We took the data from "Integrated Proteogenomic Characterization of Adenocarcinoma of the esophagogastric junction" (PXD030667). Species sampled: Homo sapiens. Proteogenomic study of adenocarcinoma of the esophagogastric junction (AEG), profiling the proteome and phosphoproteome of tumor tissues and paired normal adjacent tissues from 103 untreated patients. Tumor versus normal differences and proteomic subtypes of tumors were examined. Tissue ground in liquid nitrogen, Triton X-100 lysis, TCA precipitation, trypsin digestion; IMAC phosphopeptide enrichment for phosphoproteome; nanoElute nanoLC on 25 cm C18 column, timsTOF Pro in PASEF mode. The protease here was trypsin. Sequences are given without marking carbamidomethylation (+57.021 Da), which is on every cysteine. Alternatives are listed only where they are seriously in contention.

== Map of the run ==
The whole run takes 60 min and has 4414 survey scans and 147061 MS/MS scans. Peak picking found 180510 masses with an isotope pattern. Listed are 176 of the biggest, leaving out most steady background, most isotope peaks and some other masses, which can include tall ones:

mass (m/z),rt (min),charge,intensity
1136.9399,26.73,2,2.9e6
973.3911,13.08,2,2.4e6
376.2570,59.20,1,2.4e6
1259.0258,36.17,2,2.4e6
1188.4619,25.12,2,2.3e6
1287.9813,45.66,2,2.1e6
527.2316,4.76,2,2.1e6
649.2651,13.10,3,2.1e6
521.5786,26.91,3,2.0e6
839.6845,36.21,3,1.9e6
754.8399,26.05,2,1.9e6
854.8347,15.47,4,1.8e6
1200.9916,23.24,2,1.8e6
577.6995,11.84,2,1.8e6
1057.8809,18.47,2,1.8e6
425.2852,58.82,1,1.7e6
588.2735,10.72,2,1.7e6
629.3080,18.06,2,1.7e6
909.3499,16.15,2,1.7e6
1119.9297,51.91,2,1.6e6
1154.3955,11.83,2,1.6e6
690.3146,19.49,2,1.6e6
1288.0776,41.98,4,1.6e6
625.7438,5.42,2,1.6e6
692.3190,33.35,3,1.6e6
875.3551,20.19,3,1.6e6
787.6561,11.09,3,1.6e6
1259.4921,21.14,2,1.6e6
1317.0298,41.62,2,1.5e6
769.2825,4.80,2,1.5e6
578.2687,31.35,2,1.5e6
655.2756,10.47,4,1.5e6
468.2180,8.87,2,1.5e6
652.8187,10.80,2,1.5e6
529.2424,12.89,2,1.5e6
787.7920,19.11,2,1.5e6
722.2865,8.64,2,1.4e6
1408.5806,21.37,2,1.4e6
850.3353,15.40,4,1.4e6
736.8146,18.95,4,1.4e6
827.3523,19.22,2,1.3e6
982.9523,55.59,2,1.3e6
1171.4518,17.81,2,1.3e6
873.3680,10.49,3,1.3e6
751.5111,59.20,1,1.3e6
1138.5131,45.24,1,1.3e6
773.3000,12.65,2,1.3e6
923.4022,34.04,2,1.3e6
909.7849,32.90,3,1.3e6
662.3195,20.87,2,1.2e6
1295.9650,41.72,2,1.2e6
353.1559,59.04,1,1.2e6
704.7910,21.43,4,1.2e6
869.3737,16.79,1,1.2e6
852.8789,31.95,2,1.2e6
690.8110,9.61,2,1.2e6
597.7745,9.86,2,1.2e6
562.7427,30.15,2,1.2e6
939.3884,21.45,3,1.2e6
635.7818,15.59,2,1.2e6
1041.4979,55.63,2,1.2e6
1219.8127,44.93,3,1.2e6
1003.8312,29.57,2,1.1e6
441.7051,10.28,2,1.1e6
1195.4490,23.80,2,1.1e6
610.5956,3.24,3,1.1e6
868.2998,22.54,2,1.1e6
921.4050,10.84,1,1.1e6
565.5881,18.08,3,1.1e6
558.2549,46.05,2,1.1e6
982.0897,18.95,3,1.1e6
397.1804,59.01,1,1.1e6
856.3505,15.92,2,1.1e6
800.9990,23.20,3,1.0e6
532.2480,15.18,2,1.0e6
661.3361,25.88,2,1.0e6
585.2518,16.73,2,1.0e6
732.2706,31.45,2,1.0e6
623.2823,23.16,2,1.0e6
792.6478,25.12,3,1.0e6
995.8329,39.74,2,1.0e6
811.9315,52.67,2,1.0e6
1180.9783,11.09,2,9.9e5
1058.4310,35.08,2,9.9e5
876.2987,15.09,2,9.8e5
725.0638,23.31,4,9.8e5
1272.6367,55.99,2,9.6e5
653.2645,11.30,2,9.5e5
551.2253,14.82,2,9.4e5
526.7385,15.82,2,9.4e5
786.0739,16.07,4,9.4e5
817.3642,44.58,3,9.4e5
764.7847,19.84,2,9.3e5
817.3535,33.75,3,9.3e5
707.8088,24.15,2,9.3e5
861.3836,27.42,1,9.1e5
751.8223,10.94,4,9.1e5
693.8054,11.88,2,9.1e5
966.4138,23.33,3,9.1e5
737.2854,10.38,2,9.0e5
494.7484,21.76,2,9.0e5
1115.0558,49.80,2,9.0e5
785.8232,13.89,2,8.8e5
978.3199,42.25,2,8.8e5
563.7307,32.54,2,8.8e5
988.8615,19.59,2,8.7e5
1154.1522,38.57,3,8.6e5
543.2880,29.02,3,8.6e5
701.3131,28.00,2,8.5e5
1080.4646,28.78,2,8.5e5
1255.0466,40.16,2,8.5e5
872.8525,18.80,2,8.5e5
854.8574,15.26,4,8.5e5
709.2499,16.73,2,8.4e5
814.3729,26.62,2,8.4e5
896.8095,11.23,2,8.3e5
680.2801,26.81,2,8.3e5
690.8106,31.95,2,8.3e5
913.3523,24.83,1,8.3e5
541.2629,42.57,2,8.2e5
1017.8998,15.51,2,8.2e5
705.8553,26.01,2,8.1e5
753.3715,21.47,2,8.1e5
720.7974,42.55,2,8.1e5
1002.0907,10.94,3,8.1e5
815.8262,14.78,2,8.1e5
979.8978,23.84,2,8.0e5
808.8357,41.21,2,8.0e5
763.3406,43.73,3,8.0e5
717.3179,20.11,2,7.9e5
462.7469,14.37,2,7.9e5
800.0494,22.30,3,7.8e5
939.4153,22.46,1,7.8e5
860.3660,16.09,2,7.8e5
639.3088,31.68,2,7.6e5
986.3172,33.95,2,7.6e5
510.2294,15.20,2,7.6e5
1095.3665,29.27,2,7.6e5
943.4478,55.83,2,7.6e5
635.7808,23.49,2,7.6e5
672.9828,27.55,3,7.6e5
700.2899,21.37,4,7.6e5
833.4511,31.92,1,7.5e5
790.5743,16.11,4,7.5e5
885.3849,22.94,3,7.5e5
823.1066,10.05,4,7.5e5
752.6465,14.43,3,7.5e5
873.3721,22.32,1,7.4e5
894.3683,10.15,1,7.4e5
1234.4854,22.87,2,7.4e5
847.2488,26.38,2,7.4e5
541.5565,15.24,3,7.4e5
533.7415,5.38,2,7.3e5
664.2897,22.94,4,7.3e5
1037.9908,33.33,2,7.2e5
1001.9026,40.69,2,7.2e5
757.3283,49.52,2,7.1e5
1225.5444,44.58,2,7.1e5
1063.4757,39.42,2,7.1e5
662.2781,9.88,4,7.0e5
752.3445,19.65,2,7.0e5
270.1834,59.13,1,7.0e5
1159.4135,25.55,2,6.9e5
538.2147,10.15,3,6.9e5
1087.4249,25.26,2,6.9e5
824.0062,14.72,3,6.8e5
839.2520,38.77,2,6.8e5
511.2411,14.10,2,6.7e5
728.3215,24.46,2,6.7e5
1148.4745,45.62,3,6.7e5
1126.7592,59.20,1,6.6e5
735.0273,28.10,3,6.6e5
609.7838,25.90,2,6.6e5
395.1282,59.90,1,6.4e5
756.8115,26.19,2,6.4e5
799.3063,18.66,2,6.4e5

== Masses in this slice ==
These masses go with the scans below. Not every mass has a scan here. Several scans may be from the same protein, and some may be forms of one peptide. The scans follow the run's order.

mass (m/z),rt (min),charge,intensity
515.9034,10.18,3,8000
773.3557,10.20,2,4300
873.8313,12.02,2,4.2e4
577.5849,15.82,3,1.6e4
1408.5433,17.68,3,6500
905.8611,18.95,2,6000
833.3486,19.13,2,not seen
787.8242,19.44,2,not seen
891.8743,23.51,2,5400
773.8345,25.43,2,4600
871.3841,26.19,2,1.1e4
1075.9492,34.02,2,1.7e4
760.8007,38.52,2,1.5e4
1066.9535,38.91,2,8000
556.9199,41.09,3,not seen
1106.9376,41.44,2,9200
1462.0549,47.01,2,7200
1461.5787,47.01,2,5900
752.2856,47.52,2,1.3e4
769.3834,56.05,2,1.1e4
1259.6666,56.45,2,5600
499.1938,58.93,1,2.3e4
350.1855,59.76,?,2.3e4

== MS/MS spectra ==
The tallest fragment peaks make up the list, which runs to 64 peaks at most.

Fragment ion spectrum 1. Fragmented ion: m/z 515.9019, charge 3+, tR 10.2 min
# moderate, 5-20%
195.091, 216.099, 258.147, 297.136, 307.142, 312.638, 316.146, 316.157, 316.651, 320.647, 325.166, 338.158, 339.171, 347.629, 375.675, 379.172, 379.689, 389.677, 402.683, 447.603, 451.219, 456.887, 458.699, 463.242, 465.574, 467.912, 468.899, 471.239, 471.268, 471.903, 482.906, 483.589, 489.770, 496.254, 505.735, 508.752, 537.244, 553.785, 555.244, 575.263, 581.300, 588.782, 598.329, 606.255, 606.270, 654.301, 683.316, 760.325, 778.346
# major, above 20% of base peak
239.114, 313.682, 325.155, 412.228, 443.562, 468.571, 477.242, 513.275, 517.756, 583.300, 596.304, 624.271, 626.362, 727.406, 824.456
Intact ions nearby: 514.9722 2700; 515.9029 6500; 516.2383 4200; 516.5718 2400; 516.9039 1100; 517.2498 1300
Fragment assignments: 412.228 y3 +HQK, 513.275 y4 +T, 626.362 y5 +I, 313.682 y5²⁺, 727.406 y6 +T, 824.456 y7 +P, 575.263 y10²⁺ +GTS[+79.9663], 654.301 y12²⁺ +SA, 239.114 b2 +TH, 555.244 b6, 258.147 y2-NH3, 496.254 y4-NH3, 379.172 b4-H2O, 537.244 b6-H2O, 624.271 b7-H3PO4, 312.638 b7-H3PO4²⁺
Peptide call: THSAGTS[+79.9663]PTITHQK, probability 0.90

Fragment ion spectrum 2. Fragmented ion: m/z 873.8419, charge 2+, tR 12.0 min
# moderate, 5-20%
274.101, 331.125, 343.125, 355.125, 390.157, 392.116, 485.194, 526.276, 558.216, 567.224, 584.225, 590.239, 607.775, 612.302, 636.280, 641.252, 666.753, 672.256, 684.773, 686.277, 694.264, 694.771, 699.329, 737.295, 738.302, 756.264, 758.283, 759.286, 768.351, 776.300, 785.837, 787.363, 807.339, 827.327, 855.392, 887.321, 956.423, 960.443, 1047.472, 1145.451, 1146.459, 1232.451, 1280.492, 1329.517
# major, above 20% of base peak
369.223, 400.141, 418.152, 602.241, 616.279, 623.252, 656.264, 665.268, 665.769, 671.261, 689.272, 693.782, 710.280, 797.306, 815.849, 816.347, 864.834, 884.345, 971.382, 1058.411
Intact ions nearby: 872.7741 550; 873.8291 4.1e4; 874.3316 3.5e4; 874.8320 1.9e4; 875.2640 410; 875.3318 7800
Fragment assignments: 369.223 y3 +PPR, 623.252 y5 +SS[+79.9663], 710.280 y6 +S, 797.306 y7 +S, 884.345 y8 +S, 971.382 y9 +S, 1058.411 y10 +S, 1145.451 y11 +S, 1329.517 y13 +PS, 665.268 y13²⁺, 693.782 y14²⁺ +G, 737.295 y15²⁺ +S, 274.101 b3 +ASD, 418.152 b5 +SG, 602.241 b7 +PS, 689.272 b8 +S, 776.300 b9 +S, 612.302 y6-H3PO4, 699.329 y7-H3PO4, 960.443 y10-H3PO4, 1047.472 y11-H3PO4, 616.279 y13-H3PO4²⁺, 656.264 y13-H2O²⁺, 684.773 y14-H2O²⁺, 343.125 b4-H2O, 400.141 b5-H2O, 584.225 b7-H2O, 671.261 b8-H2O, 758.283 b9-H2O, 1280.492 b15-H3PO4, 864.834 precursor-H2O²⁺, 665.769 y13²⁺ isotope, 1146.459 y11 isotope
Peptide call: ASDSGPSSSSSSSSS[+79.9663]PPR, probability 0.90 / ASDSGPSSSSSSSS[+79.9663]SPPR, probability 0.10
Same sequence; the site is what is uncertain.

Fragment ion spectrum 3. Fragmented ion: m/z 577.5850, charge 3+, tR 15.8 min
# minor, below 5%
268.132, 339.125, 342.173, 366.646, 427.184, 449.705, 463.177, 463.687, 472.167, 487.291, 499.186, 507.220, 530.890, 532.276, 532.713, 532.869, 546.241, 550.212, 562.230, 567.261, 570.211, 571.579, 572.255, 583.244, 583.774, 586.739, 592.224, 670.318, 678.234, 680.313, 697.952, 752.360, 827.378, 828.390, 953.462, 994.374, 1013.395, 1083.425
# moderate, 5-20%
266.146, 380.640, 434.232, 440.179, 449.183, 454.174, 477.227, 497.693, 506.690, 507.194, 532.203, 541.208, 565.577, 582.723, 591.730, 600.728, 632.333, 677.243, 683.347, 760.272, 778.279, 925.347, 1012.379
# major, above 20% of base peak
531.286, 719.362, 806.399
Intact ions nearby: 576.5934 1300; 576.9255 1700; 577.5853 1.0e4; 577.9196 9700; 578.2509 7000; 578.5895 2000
Fragment assignments: 434.232 y4, 531.286 y5 +P, 266.146 y5²⁺, 632.333 y6 +T, 719.362 y7 +S, 806.399 y8 +S, 953.462 y9 +F, 477.227 y9²⁺, 677.243 b5, 339.125 b5²⁺, 778.279 b6 +T, 925.347 b7 +F, 463.177 b7²⁺, 1012.379 b8 +S, 506.690 b8²⁺, 550.212 b9²⁺ +S, 600.728 b10²⁺ +T, 583.774 y11-NH3²⁺, 670.318 y13-H3PO4²⁺, 680.313 b6-H3PO4, 760.272 b6-H2O, 380.640 b6-H2O²⁺, 827.378 b7-H3PO4, 454.174 b7-H2O²⁺, 994.374 b8-H2O, 497.693 b8-H2O²⁺, 541.208 b9-H2O²⁺, 591.730 b10-H2O²⁺, 592.224 b10-NH3²⁺, 571.579 precursor-H2O³⁺
Peptide call: RHS[+79.9663]SETFSSTPSATR, probability 0.60 / RHSS[+79.9663]ETFSSTPSATR, probability 0.35
Same sequence; the site is what is uncertain.

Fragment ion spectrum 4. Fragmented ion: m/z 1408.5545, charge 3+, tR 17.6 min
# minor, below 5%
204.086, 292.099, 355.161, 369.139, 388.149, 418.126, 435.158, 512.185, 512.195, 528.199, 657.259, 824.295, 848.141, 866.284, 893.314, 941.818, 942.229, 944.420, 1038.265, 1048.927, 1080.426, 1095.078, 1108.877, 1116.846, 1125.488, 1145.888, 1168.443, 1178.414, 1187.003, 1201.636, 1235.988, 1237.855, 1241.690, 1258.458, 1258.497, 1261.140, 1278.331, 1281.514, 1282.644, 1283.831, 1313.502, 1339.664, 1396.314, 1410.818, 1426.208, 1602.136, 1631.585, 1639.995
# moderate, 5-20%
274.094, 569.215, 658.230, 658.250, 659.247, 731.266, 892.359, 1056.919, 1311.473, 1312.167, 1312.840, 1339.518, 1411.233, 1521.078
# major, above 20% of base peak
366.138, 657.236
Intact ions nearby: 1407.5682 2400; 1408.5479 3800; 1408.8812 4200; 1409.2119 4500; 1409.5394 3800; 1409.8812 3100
Fragment assignments: -
Peptide call: not identified

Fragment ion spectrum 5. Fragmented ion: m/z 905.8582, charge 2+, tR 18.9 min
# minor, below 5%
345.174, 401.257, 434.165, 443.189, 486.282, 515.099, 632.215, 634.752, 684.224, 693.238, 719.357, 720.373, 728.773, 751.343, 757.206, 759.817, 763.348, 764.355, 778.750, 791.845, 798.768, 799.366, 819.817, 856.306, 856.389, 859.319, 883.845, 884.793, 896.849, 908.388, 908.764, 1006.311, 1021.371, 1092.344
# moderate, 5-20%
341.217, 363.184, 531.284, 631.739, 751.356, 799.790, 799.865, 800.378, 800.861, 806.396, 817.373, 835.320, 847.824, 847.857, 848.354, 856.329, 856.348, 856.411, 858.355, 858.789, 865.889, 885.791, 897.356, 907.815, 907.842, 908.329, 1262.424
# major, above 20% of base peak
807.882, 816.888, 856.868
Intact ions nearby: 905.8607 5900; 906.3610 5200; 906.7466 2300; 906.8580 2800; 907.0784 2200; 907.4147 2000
Fragment assignments: 531.284 y5, 719.357 y7 +ST, 806.396 y8 +S, 757.206 b5, 1092.344 b8 +TFS, 363.184 b3-H3PO4, 1262.424 b10-H2O, 856.868 precursor-H3PO4²⁺, 896.849 precursor-H2O²⁺
Peptide call: RHS[+79.9663]S[+79.9663]ETFSSTPSATR, probability 0.70 / RHS[+79.9663]SET[+79.9663]FSSTPSATR, probability 0.15
Same sequence; the site is what is uncertain.

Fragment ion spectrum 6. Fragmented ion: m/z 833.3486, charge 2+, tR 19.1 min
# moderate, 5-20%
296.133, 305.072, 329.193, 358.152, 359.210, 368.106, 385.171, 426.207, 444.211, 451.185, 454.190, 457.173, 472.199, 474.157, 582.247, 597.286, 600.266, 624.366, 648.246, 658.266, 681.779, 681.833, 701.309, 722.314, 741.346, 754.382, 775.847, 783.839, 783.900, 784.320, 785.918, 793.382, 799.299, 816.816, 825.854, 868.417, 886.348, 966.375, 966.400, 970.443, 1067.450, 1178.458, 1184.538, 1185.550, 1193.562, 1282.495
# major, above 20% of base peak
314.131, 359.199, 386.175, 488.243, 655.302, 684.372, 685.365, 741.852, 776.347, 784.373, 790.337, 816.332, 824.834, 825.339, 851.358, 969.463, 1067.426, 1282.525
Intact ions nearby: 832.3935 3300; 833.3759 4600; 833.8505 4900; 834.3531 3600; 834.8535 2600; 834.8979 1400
Fragment assignments: 1193.562 y11, 597.286 y11²⁺, 784.373 precursor-H3PO4²⁺, 824.834 precursor-NH3²⁺
Peptide call: HS[+79.9663]PAPQCPSPSPPAR, probability 0.55

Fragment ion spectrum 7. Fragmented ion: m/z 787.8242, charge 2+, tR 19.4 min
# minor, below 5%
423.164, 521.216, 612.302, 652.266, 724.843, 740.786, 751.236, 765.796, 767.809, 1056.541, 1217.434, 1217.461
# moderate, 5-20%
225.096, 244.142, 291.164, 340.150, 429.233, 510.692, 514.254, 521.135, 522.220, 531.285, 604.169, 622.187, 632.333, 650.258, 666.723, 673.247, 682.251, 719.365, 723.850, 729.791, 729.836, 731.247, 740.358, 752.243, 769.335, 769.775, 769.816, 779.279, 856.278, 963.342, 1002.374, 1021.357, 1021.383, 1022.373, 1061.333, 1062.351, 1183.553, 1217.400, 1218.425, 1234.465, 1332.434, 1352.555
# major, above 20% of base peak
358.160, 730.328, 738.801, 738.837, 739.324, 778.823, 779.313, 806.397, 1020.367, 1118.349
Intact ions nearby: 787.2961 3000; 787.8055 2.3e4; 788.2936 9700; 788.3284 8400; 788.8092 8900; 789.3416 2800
Fragment assignments: 531.285 y5, 632.333 y6 +T, 719.365 y7 +S, 806.397 y8 +S, 1183.553 y11 +ETF, 225.096 b2 +HS, 521.135 b4 +S[+79.9663]E, 622.187 b5 +T, 856.278 b7 +FS, 650.258 b12²⁺, 514.254 y5-NH3, 423.164 b4-H3PO4, 604.169 b5-H2O, 751.236 b6-H2O, 522.220 b10-H3PO4²⁺, 738.837 precursor-H3PO4²⁺, 778.823 precursor-H2O²⁺, 779.313 precursor-NH3²⁺
Peptide call: HSS[+79.9663]ETFSSTPSATR, probability 0.80 / HS[+79.9663]SETFSSTPSATR, probability 0.20
Same sequence; the site is what is uncertain.

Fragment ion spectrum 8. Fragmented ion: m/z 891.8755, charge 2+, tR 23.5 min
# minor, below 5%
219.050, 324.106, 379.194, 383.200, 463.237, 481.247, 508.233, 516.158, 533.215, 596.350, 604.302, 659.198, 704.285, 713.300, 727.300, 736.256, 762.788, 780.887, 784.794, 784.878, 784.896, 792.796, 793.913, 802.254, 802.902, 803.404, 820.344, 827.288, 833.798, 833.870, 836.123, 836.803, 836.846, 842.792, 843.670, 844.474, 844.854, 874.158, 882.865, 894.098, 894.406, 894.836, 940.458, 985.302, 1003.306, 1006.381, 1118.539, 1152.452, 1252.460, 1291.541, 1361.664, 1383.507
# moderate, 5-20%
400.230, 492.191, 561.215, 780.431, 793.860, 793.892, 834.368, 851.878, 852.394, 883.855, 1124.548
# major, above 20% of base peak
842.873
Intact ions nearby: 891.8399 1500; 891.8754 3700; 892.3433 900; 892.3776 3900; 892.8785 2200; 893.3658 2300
Fragment assignments: 400.230 y3 +PQR, 596.350 y5 +PV, 780.431 y7 +PS, 940.458 y8 +C, 1124.548 y10 +PS, 1291.541 y11 +S[+79.9663], 324.106 b2 +RS[+79.9663], 492.191 b4 +PA, 659.198 b5 +S[+79.9663], 1003.306 b8 +PSC, 1383.507 b12, 383.200 y3-NH3, 1361.664 y13-H3PO4, 561.215 b5-H3PO4, 985.302 b8-H2O, 842.873 precursor-H3PO4²⁺, 882.865 precursor-H2O²⁺
Peptide call: RS[+79.9663]PAS[+79.9663]PSCPSPVPQR, probability 0.99

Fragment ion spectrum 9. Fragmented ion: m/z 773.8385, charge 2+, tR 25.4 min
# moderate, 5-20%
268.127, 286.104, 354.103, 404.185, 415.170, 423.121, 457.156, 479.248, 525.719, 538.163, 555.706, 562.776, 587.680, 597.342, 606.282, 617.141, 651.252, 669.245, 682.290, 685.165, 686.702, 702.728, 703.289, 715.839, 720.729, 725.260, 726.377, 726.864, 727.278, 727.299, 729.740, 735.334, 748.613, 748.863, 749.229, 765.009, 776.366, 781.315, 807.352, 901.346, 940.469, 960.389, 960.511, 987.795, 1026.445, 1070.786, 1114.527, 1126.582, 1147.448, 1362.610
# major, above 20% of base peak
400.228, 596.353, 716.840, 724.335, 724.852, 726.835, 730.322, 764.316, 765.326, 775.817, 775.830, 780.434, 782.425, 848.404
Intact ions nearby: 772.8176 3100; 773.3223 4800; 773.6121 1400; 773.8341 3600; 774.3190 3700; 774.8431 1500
Relative to scan 8, this peptide measures about 236.07 Da lighter. Recurring here: scan 8's y3, y5, y7 and y8. Moved by the same mass: scan 8's b5 to 423.121 (b4 here), b12 to 1147.448 (b11 here).
Fragment assignments: 400.228 y3 +PQR, 596.353 y5 +PV, 780.434 y7 +PS, 940.469 y8 +C, 562.776 y10²⁺ +PS, 1362.610 y12 +AS[+79.9663], 730.322 y13²⁺ +P, 423.121 b4, 1147.448 b11, 749.229 b7-H2O, 724.852 precursor-H3PO4²⁺, 765.326 precursor-NH3²⁺
Peptide call: SPAS[+79.9663]PSCPSPVPQR, probability 0.90 / S[+79.9663]PASPSCPSPVPQR, probability 0.10
Same sequence; the site is what is uncertain.

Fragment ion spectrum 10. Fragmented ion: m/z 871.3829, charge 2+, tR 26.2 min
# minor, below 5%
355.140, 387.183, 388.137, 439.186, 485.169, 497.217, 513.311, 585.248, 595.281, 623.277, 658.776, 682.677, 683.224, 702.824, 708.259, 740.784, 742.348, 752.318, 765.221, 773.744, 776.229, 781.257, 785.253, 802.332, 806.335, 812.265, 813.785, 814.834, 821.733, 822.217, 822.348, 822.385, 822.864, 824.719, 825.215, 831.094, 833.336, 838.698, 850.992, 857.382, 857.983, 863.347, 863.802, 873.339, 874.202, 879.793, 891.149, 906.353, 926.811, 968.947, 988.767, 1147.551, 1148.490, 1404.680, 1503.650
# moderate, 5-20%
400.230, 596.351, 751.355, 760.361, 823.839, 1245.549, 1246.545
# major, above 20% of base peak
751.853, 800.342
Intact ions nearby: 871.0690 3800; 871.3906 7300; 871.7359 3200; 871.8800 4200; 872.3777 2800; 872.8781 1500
Fragment assignments: 400.230 y3 +PQR, 596.351 y5 +PV, 1148.490 y9, 1245.549 y10 +P, 623.277 y10²⁺, 800.342 y13²⁺ +PPC, 497.217 b5, 702.824 y12-H3PO4²⁺, 751.355 y13-H3PO4²⁺, 833.336 b8-H2O, 822.385 precursor-H3PO4²⁺, 751.853 y13-H3PO4²⁺ isotope, 1246.545 y10 isotope
Peptide call: AAPPCPPCQS[+79.9663]PVPQR, probability 0.90

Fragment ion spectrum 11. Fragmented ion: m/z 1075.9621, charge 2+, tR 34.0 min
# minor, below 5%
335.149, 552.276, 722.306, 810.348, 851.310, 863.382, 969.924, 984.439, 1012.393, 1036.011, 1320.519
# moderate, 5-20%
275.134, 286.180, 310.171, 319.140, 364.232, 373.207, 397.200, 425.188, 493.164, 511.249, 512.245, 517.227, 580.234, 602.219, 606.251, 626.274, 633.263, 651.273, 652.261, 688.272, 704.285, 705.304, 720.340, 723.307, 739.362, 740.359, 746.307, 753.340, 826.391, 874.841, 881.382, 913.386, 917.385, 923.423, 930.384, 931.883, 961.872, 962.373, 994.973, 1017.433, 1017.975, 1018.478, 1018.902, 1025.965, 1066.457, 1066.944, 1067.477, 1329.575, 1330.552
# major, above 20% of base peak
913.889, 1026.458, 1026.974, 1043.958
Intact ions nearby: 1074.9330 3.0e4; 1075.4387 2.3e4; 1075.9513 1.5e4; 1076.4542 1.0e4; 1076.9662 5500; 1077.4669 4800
Fragment assignments: 310.171 y2 +YK, 397.200 y3 +S, 511.249 y4 +N, 626.274 y5 +D, 739.362 y6 +L, 826.391 y7 +S, 961.872 y17²⁺, 364.232 b3 +IIH, 1025.965 precursor-H3PO4²⁺, 740.359 y6 isotope, 962.373 y17²⁺ isotope, 1026.458 precursor-H3PO4²⁺ isotope
Peptide call: IIHGSESM[+15.9949]DS[+79.9663]GISLDNSYK via the M+2 peak, probability 0.35 / IIHGS[+79.9663]ESM[+15.9949]DSGISLDNSYK via the M+2 peak, probability 0.30 / IIHGSES[+79.9663]M[+15.9949]DSGISLDNSYK via the M+2 peak, probability 0.20
Same sequence; the site is what is uncertain.

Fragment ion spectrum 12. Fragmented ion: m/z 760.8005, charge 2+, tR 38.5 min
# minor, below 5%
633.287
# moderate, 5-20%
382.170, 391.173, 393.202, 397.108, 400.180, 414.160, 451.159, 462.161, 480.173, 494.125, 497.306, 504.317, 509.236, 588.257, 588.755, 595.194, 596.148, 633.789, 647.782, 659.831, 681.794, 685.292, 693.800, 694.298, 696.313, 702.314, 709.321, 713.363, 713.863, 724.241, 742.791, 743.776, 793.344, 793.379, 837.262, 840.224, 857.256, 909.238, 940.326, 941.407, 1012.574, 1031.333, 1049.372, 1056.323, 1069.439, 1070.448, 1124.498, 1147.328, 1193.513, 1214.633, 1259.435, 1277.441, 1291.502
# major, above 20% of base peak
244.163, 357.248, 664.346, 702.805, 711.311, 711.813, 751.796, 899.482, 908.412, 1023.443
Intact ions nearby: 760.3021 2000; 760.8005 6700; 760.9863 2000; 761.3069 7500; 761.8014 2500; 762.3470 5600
Fragment assignments: 244.163 y2 +PK, 357.248 y3 +I, 504.317 y4 +F, 664.346 y5 +C, 793.379 y6 +E, 908.412 y7 +D, 1023.443 y8 +D, 1124.498 y9 +T, 1291.502 y10 +S[+79.9663], 397.108 b3 +QTS[+79.9663], 857.256 b7, 1277.441 b10 +CFI, 1193.513 y10-H3PO4, 647.782 y11-H3PO4²⁺, 400.180 b4-H3PO4, 840.224 b7-NH3, 1147.328 b9-NH3, 1259.435 b10-H2O, 711.813 precursor-H3PO4²⁺, 751.796 precursor-H2O²⁺
Peptide call: QTS[+79.9663]TDDECFIPK, probability 0.85 / QT[+79.9663]STDDECFIPK, probability 0.10
Same sequence; the site is what is uncertain.

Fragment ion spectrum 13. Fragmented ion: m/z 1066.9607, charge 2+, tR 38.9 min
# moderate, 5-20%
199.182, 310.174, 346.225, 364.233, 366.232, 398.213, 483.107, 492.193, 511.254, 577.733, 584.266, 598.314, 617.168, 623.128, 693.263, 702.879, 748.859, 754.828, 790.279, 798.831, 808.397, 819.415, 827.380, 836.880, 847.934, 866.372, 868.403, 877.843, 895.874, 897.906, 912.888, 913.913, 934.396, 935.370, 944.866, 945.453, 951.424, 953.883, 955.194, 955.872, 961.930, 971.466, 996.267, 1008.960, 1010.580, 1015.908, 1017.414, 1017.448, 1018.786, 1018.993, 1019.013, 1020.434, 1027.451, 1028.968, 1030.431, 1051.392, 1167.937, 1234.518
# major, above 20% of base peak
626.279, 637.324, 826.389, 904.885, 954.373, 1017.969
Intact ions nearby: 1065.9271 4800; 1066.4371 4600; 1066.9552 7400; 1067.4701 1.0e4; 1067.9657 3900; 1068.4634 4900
Fragment assignments: 310.174 y2 +YK, 511.254 y4 +NS, 626.279 y5 +D, 826.389 y7 +SL, 953.883 y17²⁺, 364.233 b3 +IIH, 637.324 b6 +GSE, 935.370 b8 +S[+79.9663]M, 808.397 y7-H2O, 904.885 y17-H3PO4²⁺, 944.866 y17-H2O²⁺, 346.225 b3-H2O, 199.182 a2, 1017.969 precursor-H3PO4²⁺
Peptide call: IIHGSES[+79.9663]MDSGISLDNSYK, probability 0.50 / IIHGSESMDS[+79.9663]GISLDNSYK, probability 0.30 / IIHGS[+79.9663]ESMDSGISLDNSYK, probability 0.05
Same sequence; the site is what is uncertain.

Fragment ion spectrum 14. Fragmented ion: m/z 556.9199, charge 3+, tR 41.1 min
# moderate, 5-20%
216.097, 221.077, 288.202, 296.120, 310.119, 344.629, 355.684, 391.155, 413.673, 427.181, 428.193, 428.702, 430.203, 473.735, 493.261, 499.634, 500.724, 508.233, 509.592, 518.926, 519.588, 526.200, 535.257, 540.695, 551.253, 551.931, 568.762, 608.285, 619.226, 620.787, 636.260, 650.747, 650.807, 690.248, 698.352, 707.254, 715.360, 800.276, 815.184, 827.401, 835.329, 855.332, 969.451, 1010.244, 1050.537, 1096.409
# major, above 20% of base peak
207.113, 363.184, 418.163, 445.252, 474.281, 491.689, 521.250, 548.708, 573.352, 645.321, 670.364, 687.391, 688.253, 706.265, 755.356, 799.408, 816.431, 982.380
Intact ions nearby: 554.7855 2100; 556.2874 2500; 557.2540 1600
Fragment assignments: 288.202 y2 +LR, 474.281 y3 +W, 573.352 y4 +V, 687.391 y5 +N, 816.431 y6 +E, 1050.537 y8 +SF, 619.226 b5, 310.119 b5²⁺, 706.265 b6 +S, 982.380 b8 +FE, 491.689 b8²⁺, 1096.409 b9 +N, 548.708 b9²⁺, 670.364 y5-NH3, 799.408 y6-NH3, 473.735 y7-NH3²⁺, 363.184 b3-H3PO4, 521.250 b5-H3PO4, 608.285 b6-H3PO4, 688.253 b6-H2O, 344.629 b6-H2O²⁺, 755.356 b7-H3PO4, 835.329 b7-H2O, 418.163 b7-H2O²⁺, 551.253 precursor-NH3³⁺
Peptide call: RHS[+79.9663]SASFENVWLR, probability 0.75 / RHSS[+79.9663]ASFENVWLR, probability 0.25
Same sequence; the site is what is uncertain.

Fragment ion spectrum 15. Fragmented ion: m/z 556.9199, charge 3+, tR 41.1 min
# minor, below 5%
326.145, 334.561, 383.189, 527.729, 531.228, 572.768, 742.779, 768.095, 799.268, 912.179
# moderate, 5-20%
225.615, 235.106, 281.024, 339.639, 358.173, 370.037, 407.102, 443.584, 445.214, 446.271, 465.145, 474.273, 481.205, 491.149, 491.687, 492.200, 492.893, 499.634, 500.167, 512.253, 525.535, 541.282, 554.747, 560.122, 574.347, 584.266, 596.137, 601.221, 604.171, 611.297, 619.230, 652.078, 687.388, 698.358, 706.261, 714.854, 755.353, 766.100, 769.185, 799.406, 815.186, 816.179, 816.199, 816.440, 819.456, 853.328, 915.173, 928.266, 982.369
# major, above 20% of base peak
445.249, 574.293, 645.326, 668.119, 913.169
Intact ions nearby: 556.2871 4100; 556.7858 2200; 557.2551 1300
Fragment assignments: 687.388 y5, 619.230 b5, 706.261 b6 +S, 853.328 b7 +F, 982.369 b8 +E, 491.687 b8²⁺, 799.406 y6-NH3, 225.615 b4-H3PO4²⁺, 601.221 b5-H2O, 755.353 b7-H3PO4
Peptide call: RHS[+79.9663]SASFENVWLR, probability 0.50 / RHSS[+79.9663]ASFENVWLR, probability 0.20
Same sequence; the site is what is uncertain.

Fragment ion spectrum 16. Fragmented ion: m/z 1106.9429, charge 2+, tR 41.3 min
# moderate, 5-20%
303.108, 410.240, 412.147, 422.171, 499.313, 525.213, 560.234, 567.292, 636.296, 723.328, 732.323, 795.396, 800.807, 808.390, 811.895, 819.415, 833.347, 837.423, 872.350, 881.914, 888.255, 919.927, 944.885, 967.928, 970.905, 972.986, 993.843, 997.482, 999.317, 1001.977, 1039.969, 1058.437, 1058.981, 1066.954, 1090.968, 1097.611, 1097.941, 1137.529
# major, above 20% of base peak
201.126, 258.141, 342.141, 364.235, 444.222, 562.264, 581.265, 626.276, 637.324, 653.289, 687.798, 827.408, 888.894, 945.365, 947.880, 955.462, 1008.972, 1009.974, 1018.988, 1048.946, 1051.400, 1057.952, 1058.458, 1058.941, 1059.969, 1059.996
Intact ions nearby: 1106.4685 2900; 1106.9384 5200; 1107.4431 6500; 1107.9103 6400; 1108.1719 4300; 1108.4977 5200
Fragment assignments: 626.276 y5, 993.843 y17²⁺, 364.235 b3 +IIH, 637.324 b6 +GSE, 808.390 y7-H3PO4, 1058.458 y9-H2O, 944.885 y17-H3PO4²⁺, 1057.952 precursor-H3PO4²⁺, 1097.941 precursor-H2O²⁺
Peptide call: IIHGSESMDS[+79.9663]GIS[+79.9663]LDNSYK, probability 0.50 / IIHGSES[+79.9663]MDSGIS[+79.9663]LDNSYK, probability 0.15 / IIHGSES[+79.9663]MDS[+79.9663]GISLDNSYK, probability 0.10
Same sequence; the site is what is uncertain.

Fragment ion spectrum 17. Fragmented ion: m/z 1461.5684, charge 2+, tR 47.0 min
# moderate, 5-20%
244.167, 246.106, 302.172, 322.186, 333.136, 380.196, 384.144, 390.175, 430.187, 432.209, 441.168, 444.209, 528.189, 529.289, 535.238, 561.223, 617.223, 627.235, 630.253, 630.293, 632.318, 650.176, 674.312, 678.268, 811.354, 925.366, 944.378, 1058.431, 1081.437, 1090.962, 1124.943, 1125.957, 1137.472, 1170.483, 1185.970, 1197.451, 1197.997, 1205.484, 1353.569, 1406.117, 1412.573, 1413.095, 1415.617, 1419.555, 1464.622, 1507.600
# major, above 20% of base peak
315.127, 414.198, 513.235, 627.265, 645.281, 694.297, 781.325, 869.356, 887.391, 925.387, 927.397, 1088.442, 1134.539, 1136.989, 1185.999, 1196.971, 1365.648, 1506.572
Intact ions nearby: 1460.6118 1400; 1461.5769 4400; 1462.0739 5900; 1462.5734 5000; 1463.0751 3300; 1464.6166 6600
Fragment assignments: 322.186 y2 +FR, 694.297 y5 +PCD, 781.325 y6 +S, 925.387 y8 +GS, 1088.442 y9 +Y, 1419.555 y12 +SDE, 1506.572 y13 +S, 246.106 b3 +SSA, 333.136 b4 +S, 432.209 b5 +V, 1081.437 y20-H3PO4²⁺, 1124.943 y21-H3PO4²⁺, 1196.971 y23-H3PO4²⁺, 315.127 b4-H2O, 414.198 b5-H2O, 645.281 b8-H2O, 944.378 b11-H3PO4, 1058.431 b13-H3PO4, 1205.484 b14-H3PO4, 1412.573 precursor-H3PO4²⁺
Peptide call: SSASVSGSPS[+79.9663]DGGFISSDEYGSSPCDFR, probability 0.50 / SSASVSGS[+79.9663]PSDGGFISSDEYGSSPCDFR, probability 0.45
Same sequence; the site is what is uncertain.

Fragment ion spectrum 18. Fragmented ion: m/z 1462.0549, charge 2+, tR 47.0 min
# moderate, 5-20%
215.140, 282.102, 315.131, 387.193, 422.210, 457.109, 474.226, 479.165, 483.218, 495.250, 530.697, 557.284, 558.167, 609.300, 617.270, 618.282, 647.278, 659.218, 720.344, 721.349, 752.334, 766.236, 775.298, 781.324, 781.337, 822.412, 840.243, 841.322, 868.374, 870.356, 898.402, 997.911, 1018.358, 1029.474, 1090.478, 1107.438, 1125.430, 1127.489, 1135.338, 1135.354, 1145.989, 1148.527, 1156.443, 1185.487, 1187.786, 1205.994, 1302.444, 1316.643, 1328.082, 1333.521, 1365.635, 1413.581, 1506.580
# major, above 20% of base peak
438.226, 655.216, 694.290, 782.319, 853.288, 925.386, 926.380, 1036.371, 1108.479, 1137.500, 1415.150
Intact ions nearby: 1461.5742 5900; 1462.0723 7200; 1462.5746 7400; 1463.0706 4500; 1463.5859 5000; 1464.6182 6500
Fragment assignments: 694.290 y5, 781.324 y6 +S, 868.374 y7 +S, 925.386 y8 +G, 1506.580 y13, 1205.994 y23²⁺, 1125.430 y21-NH3²⁺, 315.131 b4-H3PO4
Peptide call: S[+79.9663]SASVSGSPSDGGFISSDEYGSSPCDFR via the M+1 peak, probability 0.40 / SSAS[+79.9663]VSGSPSDGGFISSDEYGSSPCDFR via the M+1 peak, probability 0.15 / SSASVSGS[+79.9663]PSDGGFISSDEYGSSPCDFR via the M+1 peak, probability 0.10 / SSASVS[+79.9663]GSPSDGGFISSDEYGSSPCDFR via the M+1 peak, probability 0.05
Same sequence; the site is what is uncertain.

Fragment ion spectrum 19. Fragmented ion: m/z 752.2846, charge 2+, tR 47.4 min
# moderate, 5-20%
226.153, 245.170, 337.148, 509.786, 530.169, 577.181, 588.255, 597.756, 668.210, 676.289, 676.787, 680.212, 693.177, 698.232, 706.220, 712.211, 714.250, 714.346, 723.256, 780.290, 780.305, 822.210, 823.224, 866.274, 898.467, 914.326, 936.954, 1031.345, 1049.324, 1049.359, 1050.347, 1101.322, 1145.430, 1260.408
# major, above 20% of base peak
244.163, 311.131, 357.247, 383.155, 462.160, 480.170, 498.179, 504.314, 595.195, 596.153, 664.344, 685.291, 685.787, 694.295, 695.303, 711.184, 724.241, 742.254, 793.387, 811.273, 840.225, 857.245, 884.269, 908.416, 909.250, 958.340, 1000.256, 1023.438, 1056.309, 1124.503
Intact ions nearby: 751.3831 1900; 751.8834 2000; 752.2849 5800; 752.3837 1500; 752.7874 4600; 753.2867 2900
Fragment assignments: 244.163 y2 +PK, 357.247 y3 +I, 504.314 y4 +F, 664.344 y5 +C, 793.387 y6 +E, 908.416 y7 +D, 1023.438 y8 +D, 596.153 b5, 711.184 b6 +D, 840.225 b7 +E, 1000.256 b8 +C, 1260.408 b10 +FI, 226.153 y2-H2O, 383.155 b4-H3PO4, 498.179 b5-H3PO4, 693.177 b6-H2O, 742.254 b7-H3PO4, 822.210 b7-H2O
Peptide call: [-17.0265]-QTS[+79.9663]TDDECFIPK, probability 0.50 / [-17.0265]-QT[+79.9663]STDDECFIPK, probability 0.45
Same sequence; the site is what is uncertain.

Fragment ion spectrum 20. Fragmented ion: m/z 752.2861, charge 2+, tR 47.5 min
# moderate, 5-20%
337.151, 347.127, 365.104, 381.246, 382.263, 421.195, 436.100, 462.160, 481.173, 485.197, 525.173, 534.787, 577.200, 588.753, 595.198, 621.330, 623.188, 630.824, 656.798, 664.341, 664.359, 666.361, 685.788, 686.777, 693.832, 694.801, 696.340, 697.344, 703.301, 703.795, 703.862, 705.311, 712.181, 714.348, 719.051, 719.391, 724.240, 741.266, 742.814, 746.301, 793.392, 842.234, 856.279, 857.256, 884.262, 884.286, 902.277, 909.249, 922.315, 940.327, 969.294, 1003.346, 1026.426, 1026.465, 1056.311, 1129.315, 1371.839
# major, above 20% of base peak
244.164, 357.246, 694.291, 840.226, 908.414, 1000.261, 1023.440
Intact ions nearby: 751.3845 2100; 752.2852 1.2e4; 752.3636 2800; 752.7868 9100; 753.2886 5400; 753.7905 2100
Fragment assignments: 244.164 y2 +PK, 357.246 y3 +I, 664.341 y5 +CF, 793.392 y6 +E, 908.414 y7 +D, 1023.440 y8 +D, 840.226 b7, 1000.261 b8 +C, 902.277 b8-H3PO4, 1129.315 b9-H2O, 703.301 precursor-H3PO4²⁺
Peptide call: [-17.0265]-QTS[+79.9663]TDDECFIPK, probability 0.45 / [-17.0265]-QT[+79.9663]STDDECFIPK, probability 0.35 / [-17.0265]-QTST[+79.9663]DDECFIPK, probability 0.15
Same sequence; the site is what is uncertain.

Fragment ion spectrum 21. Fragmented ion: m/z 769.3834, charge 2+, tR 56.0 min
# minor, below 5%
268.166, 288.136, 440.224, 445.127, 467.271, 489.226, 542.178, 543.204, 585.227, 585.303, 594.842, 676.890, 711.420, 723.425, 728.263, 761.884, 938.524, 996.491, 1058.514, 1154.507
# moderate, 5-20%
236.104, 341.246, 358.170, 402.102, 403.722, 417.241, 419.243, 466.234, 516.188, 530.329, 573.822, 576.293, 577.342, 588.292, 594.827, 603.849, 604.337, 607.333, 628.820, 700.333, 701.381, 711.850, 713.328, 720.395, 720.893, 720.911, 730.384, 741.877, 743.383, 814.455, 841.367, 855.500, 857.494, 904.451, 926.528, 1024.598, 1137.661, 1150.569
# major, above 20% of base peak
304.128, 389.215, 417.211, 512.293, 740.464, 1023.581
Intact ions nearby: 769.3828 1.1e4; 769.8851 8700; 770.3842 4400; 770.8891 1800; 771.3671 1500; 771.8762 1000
Fragment assignments: 417.241 y4, 530.329 y5 +L, 740.464 y7 +PI, 855.500 y8 +D, 926.528 y9 +A, 1023.581 y10 +P, 512.293 y10²⁺, 402.102 b3 +S[+79.9663]FS, 419.243 y8-H2O²⁺, 304.128 b3-H3PO4, 417.211 b4-H3PO4, 585.303 b6-H3PO4, 700.333 b7-H3PO4, 720.395 precursor-H3PO4²⁺, 720.893 precursor-H3PO4²⁺ isotope
Peptide call: S[+79.9663]FSLPADPILQAAK, probability 0.55 / SFS[+79.9663]LPADPILQAAK, probability 0.45
Same sequence; the site is what is uncertain.

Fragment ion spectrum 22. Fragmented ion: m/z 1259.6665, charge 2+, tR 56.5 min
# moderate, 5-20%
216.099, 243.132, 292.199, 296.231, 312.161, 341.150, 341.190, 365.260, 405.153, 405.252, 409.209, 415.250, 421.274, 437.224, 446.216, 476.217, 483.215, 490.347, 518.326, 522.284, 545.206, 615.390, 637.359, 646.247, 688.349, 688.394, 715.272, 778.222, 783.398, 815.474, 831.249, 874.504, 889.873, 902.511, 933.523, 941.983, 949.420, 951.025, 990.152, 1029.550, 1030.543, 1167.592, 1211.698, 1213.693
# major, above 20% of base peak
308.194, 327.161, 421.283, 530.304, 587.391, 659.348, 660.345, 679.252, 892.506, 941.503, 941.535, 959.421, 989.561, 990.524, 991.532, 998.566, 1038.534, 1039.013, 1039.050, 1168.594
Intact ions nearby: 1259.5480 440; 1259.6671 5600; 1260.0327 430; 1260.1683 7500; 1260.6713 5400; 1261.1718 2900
Fragment assignments: 659.348 y7, 941.503 y19²⁺, 1038.534 y21²⁺ +PP, 243.132 b2 +LE, 637.359 b6, 1167.592 y13-H3PO4, 892.506 y19-H3PO4²⁺, 989.561 y21-H3PO4²⁺, 1029.550 y21-H2O²⁺, 522.284 b5-H2O, 405.252 int. PPPL, 421.283 int. PPLL, 615.390 int. PPPPLL
Peptide call: LELSPPPPLLPVPVVS[+79.9663]GSPVGSSGR, probability 0.30 / LELSPPPPLLPVPVVSGS[+79.9663]PVGSSGR, probability 0.25
Same sequence; the site is what is uncertain.

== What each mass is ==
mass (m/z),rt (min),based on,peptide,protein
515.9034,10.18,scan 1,THSAGTS[+79.9663]PTITHQK,IRS1
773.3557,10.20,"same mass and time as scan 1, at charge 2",THSAGTS[+79.9663]PTITHQK,IRS1
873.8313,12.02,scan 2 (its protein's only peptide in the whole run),ASDSGPSSSSSSSSS[+79.9663]PPR (site uncertain),DBN1 (rests on one peptide)
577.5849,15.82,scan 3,RHS[+79.9663]SETFSSTPSATR (site uncertain),IRS1
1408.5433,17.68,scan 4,unassigned,-
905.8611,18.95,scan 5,RHS[+79.9663]S[+79.9663]ETFSSTPSATR (site uncertain),IRS1
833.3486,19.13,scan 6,HS[+79.9663]PAPQCPSPSPPAR (uncertain),"TBKBP1, if the peptide is right"
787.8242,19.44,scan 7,HSS[+79.9663]ETFSSTPSATR (site uncertain),IRS1
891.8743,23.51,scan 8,RS[+79.9663]PAS[+79.9663]PSCPSPVPQR,TBKBP1
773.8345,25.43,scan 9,SPAS[+79.9663]PSCPSPVPQR (site uncertain),TBKBP1
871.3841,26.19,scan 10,AAPPCPPCQS[+79.9663]PVPQR,TBKBP1
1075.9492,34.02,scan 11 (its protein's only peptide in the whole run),IIHGSESM[+15.9949]DS[+79.9663]GISLDNSYK via the M+2 peak (site uncertain),CASP3 (rests on one peptide)
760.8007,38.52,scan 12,QTS[+79.9663]TDDECFIPK (site uncertain),CYTIP
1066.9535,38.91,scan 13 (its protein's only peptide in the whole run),IIHGSES[+79.9663]MDSGISLDNSYK (site uncertain),CASP3 (rests on one peptide)
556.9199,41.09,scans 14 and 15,RHS[+79.9663]SASFENVWLR (site uncertain),IRS1
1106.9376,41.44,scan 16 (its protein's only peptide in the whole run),IIHGSESMDS[+79.9663]GIS[+79.9663]LDNSYK (only a guess),"CASP3, if the peptide is right (rests on one peptide)"
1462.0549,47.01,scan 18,S[+79.9663]SASVSGSPSDGGFISSDEYGSSPCDFR via the M+1 peak (only a guess),"IRS1, if the peptide is right"
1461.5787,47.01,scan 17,SSASVSGSPS[+79.9663]DGGFISSDEYGSSPCDFR (site uncertain),IRS1
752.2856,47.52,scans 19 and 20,[-17.0265]-QTS[+79.9663]TDDECFIPK (site uncertain),CYTIP
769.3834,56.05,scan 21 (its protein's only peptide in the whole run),S[+79.9663]FSLPADPILQAAK (site uncertain),PPP1R3G (rests on one peptide)
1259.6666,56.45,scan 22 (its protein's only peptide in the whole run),LELSPPPPLLPVPVVS[+79.9663]GSPVGSSGR (only a guess),"SLC35B1, if the peptide is right (rests on one peptide)"
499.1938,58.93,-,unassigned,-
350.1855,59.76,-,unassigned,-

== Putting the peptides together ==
- Scans 1, 3, 5, 7, 14 and 17: 5 peptides of Insulin receptor substrate 1 (IRS1, P35568). These scans cover residues 412-439, 525-538, 1098-1112 and 1140-1152 of its 1242 residues. Scans 15 and 18 may belong here too.
- Scans 8, 9 and 10: 3 peptides of TANK-binding kinase 1-binding protein 1 (TBKBP1, A7MCY6). These scans cover residues 356-370 and 384-398 of its 615 residues. Scan 6 may belong here too.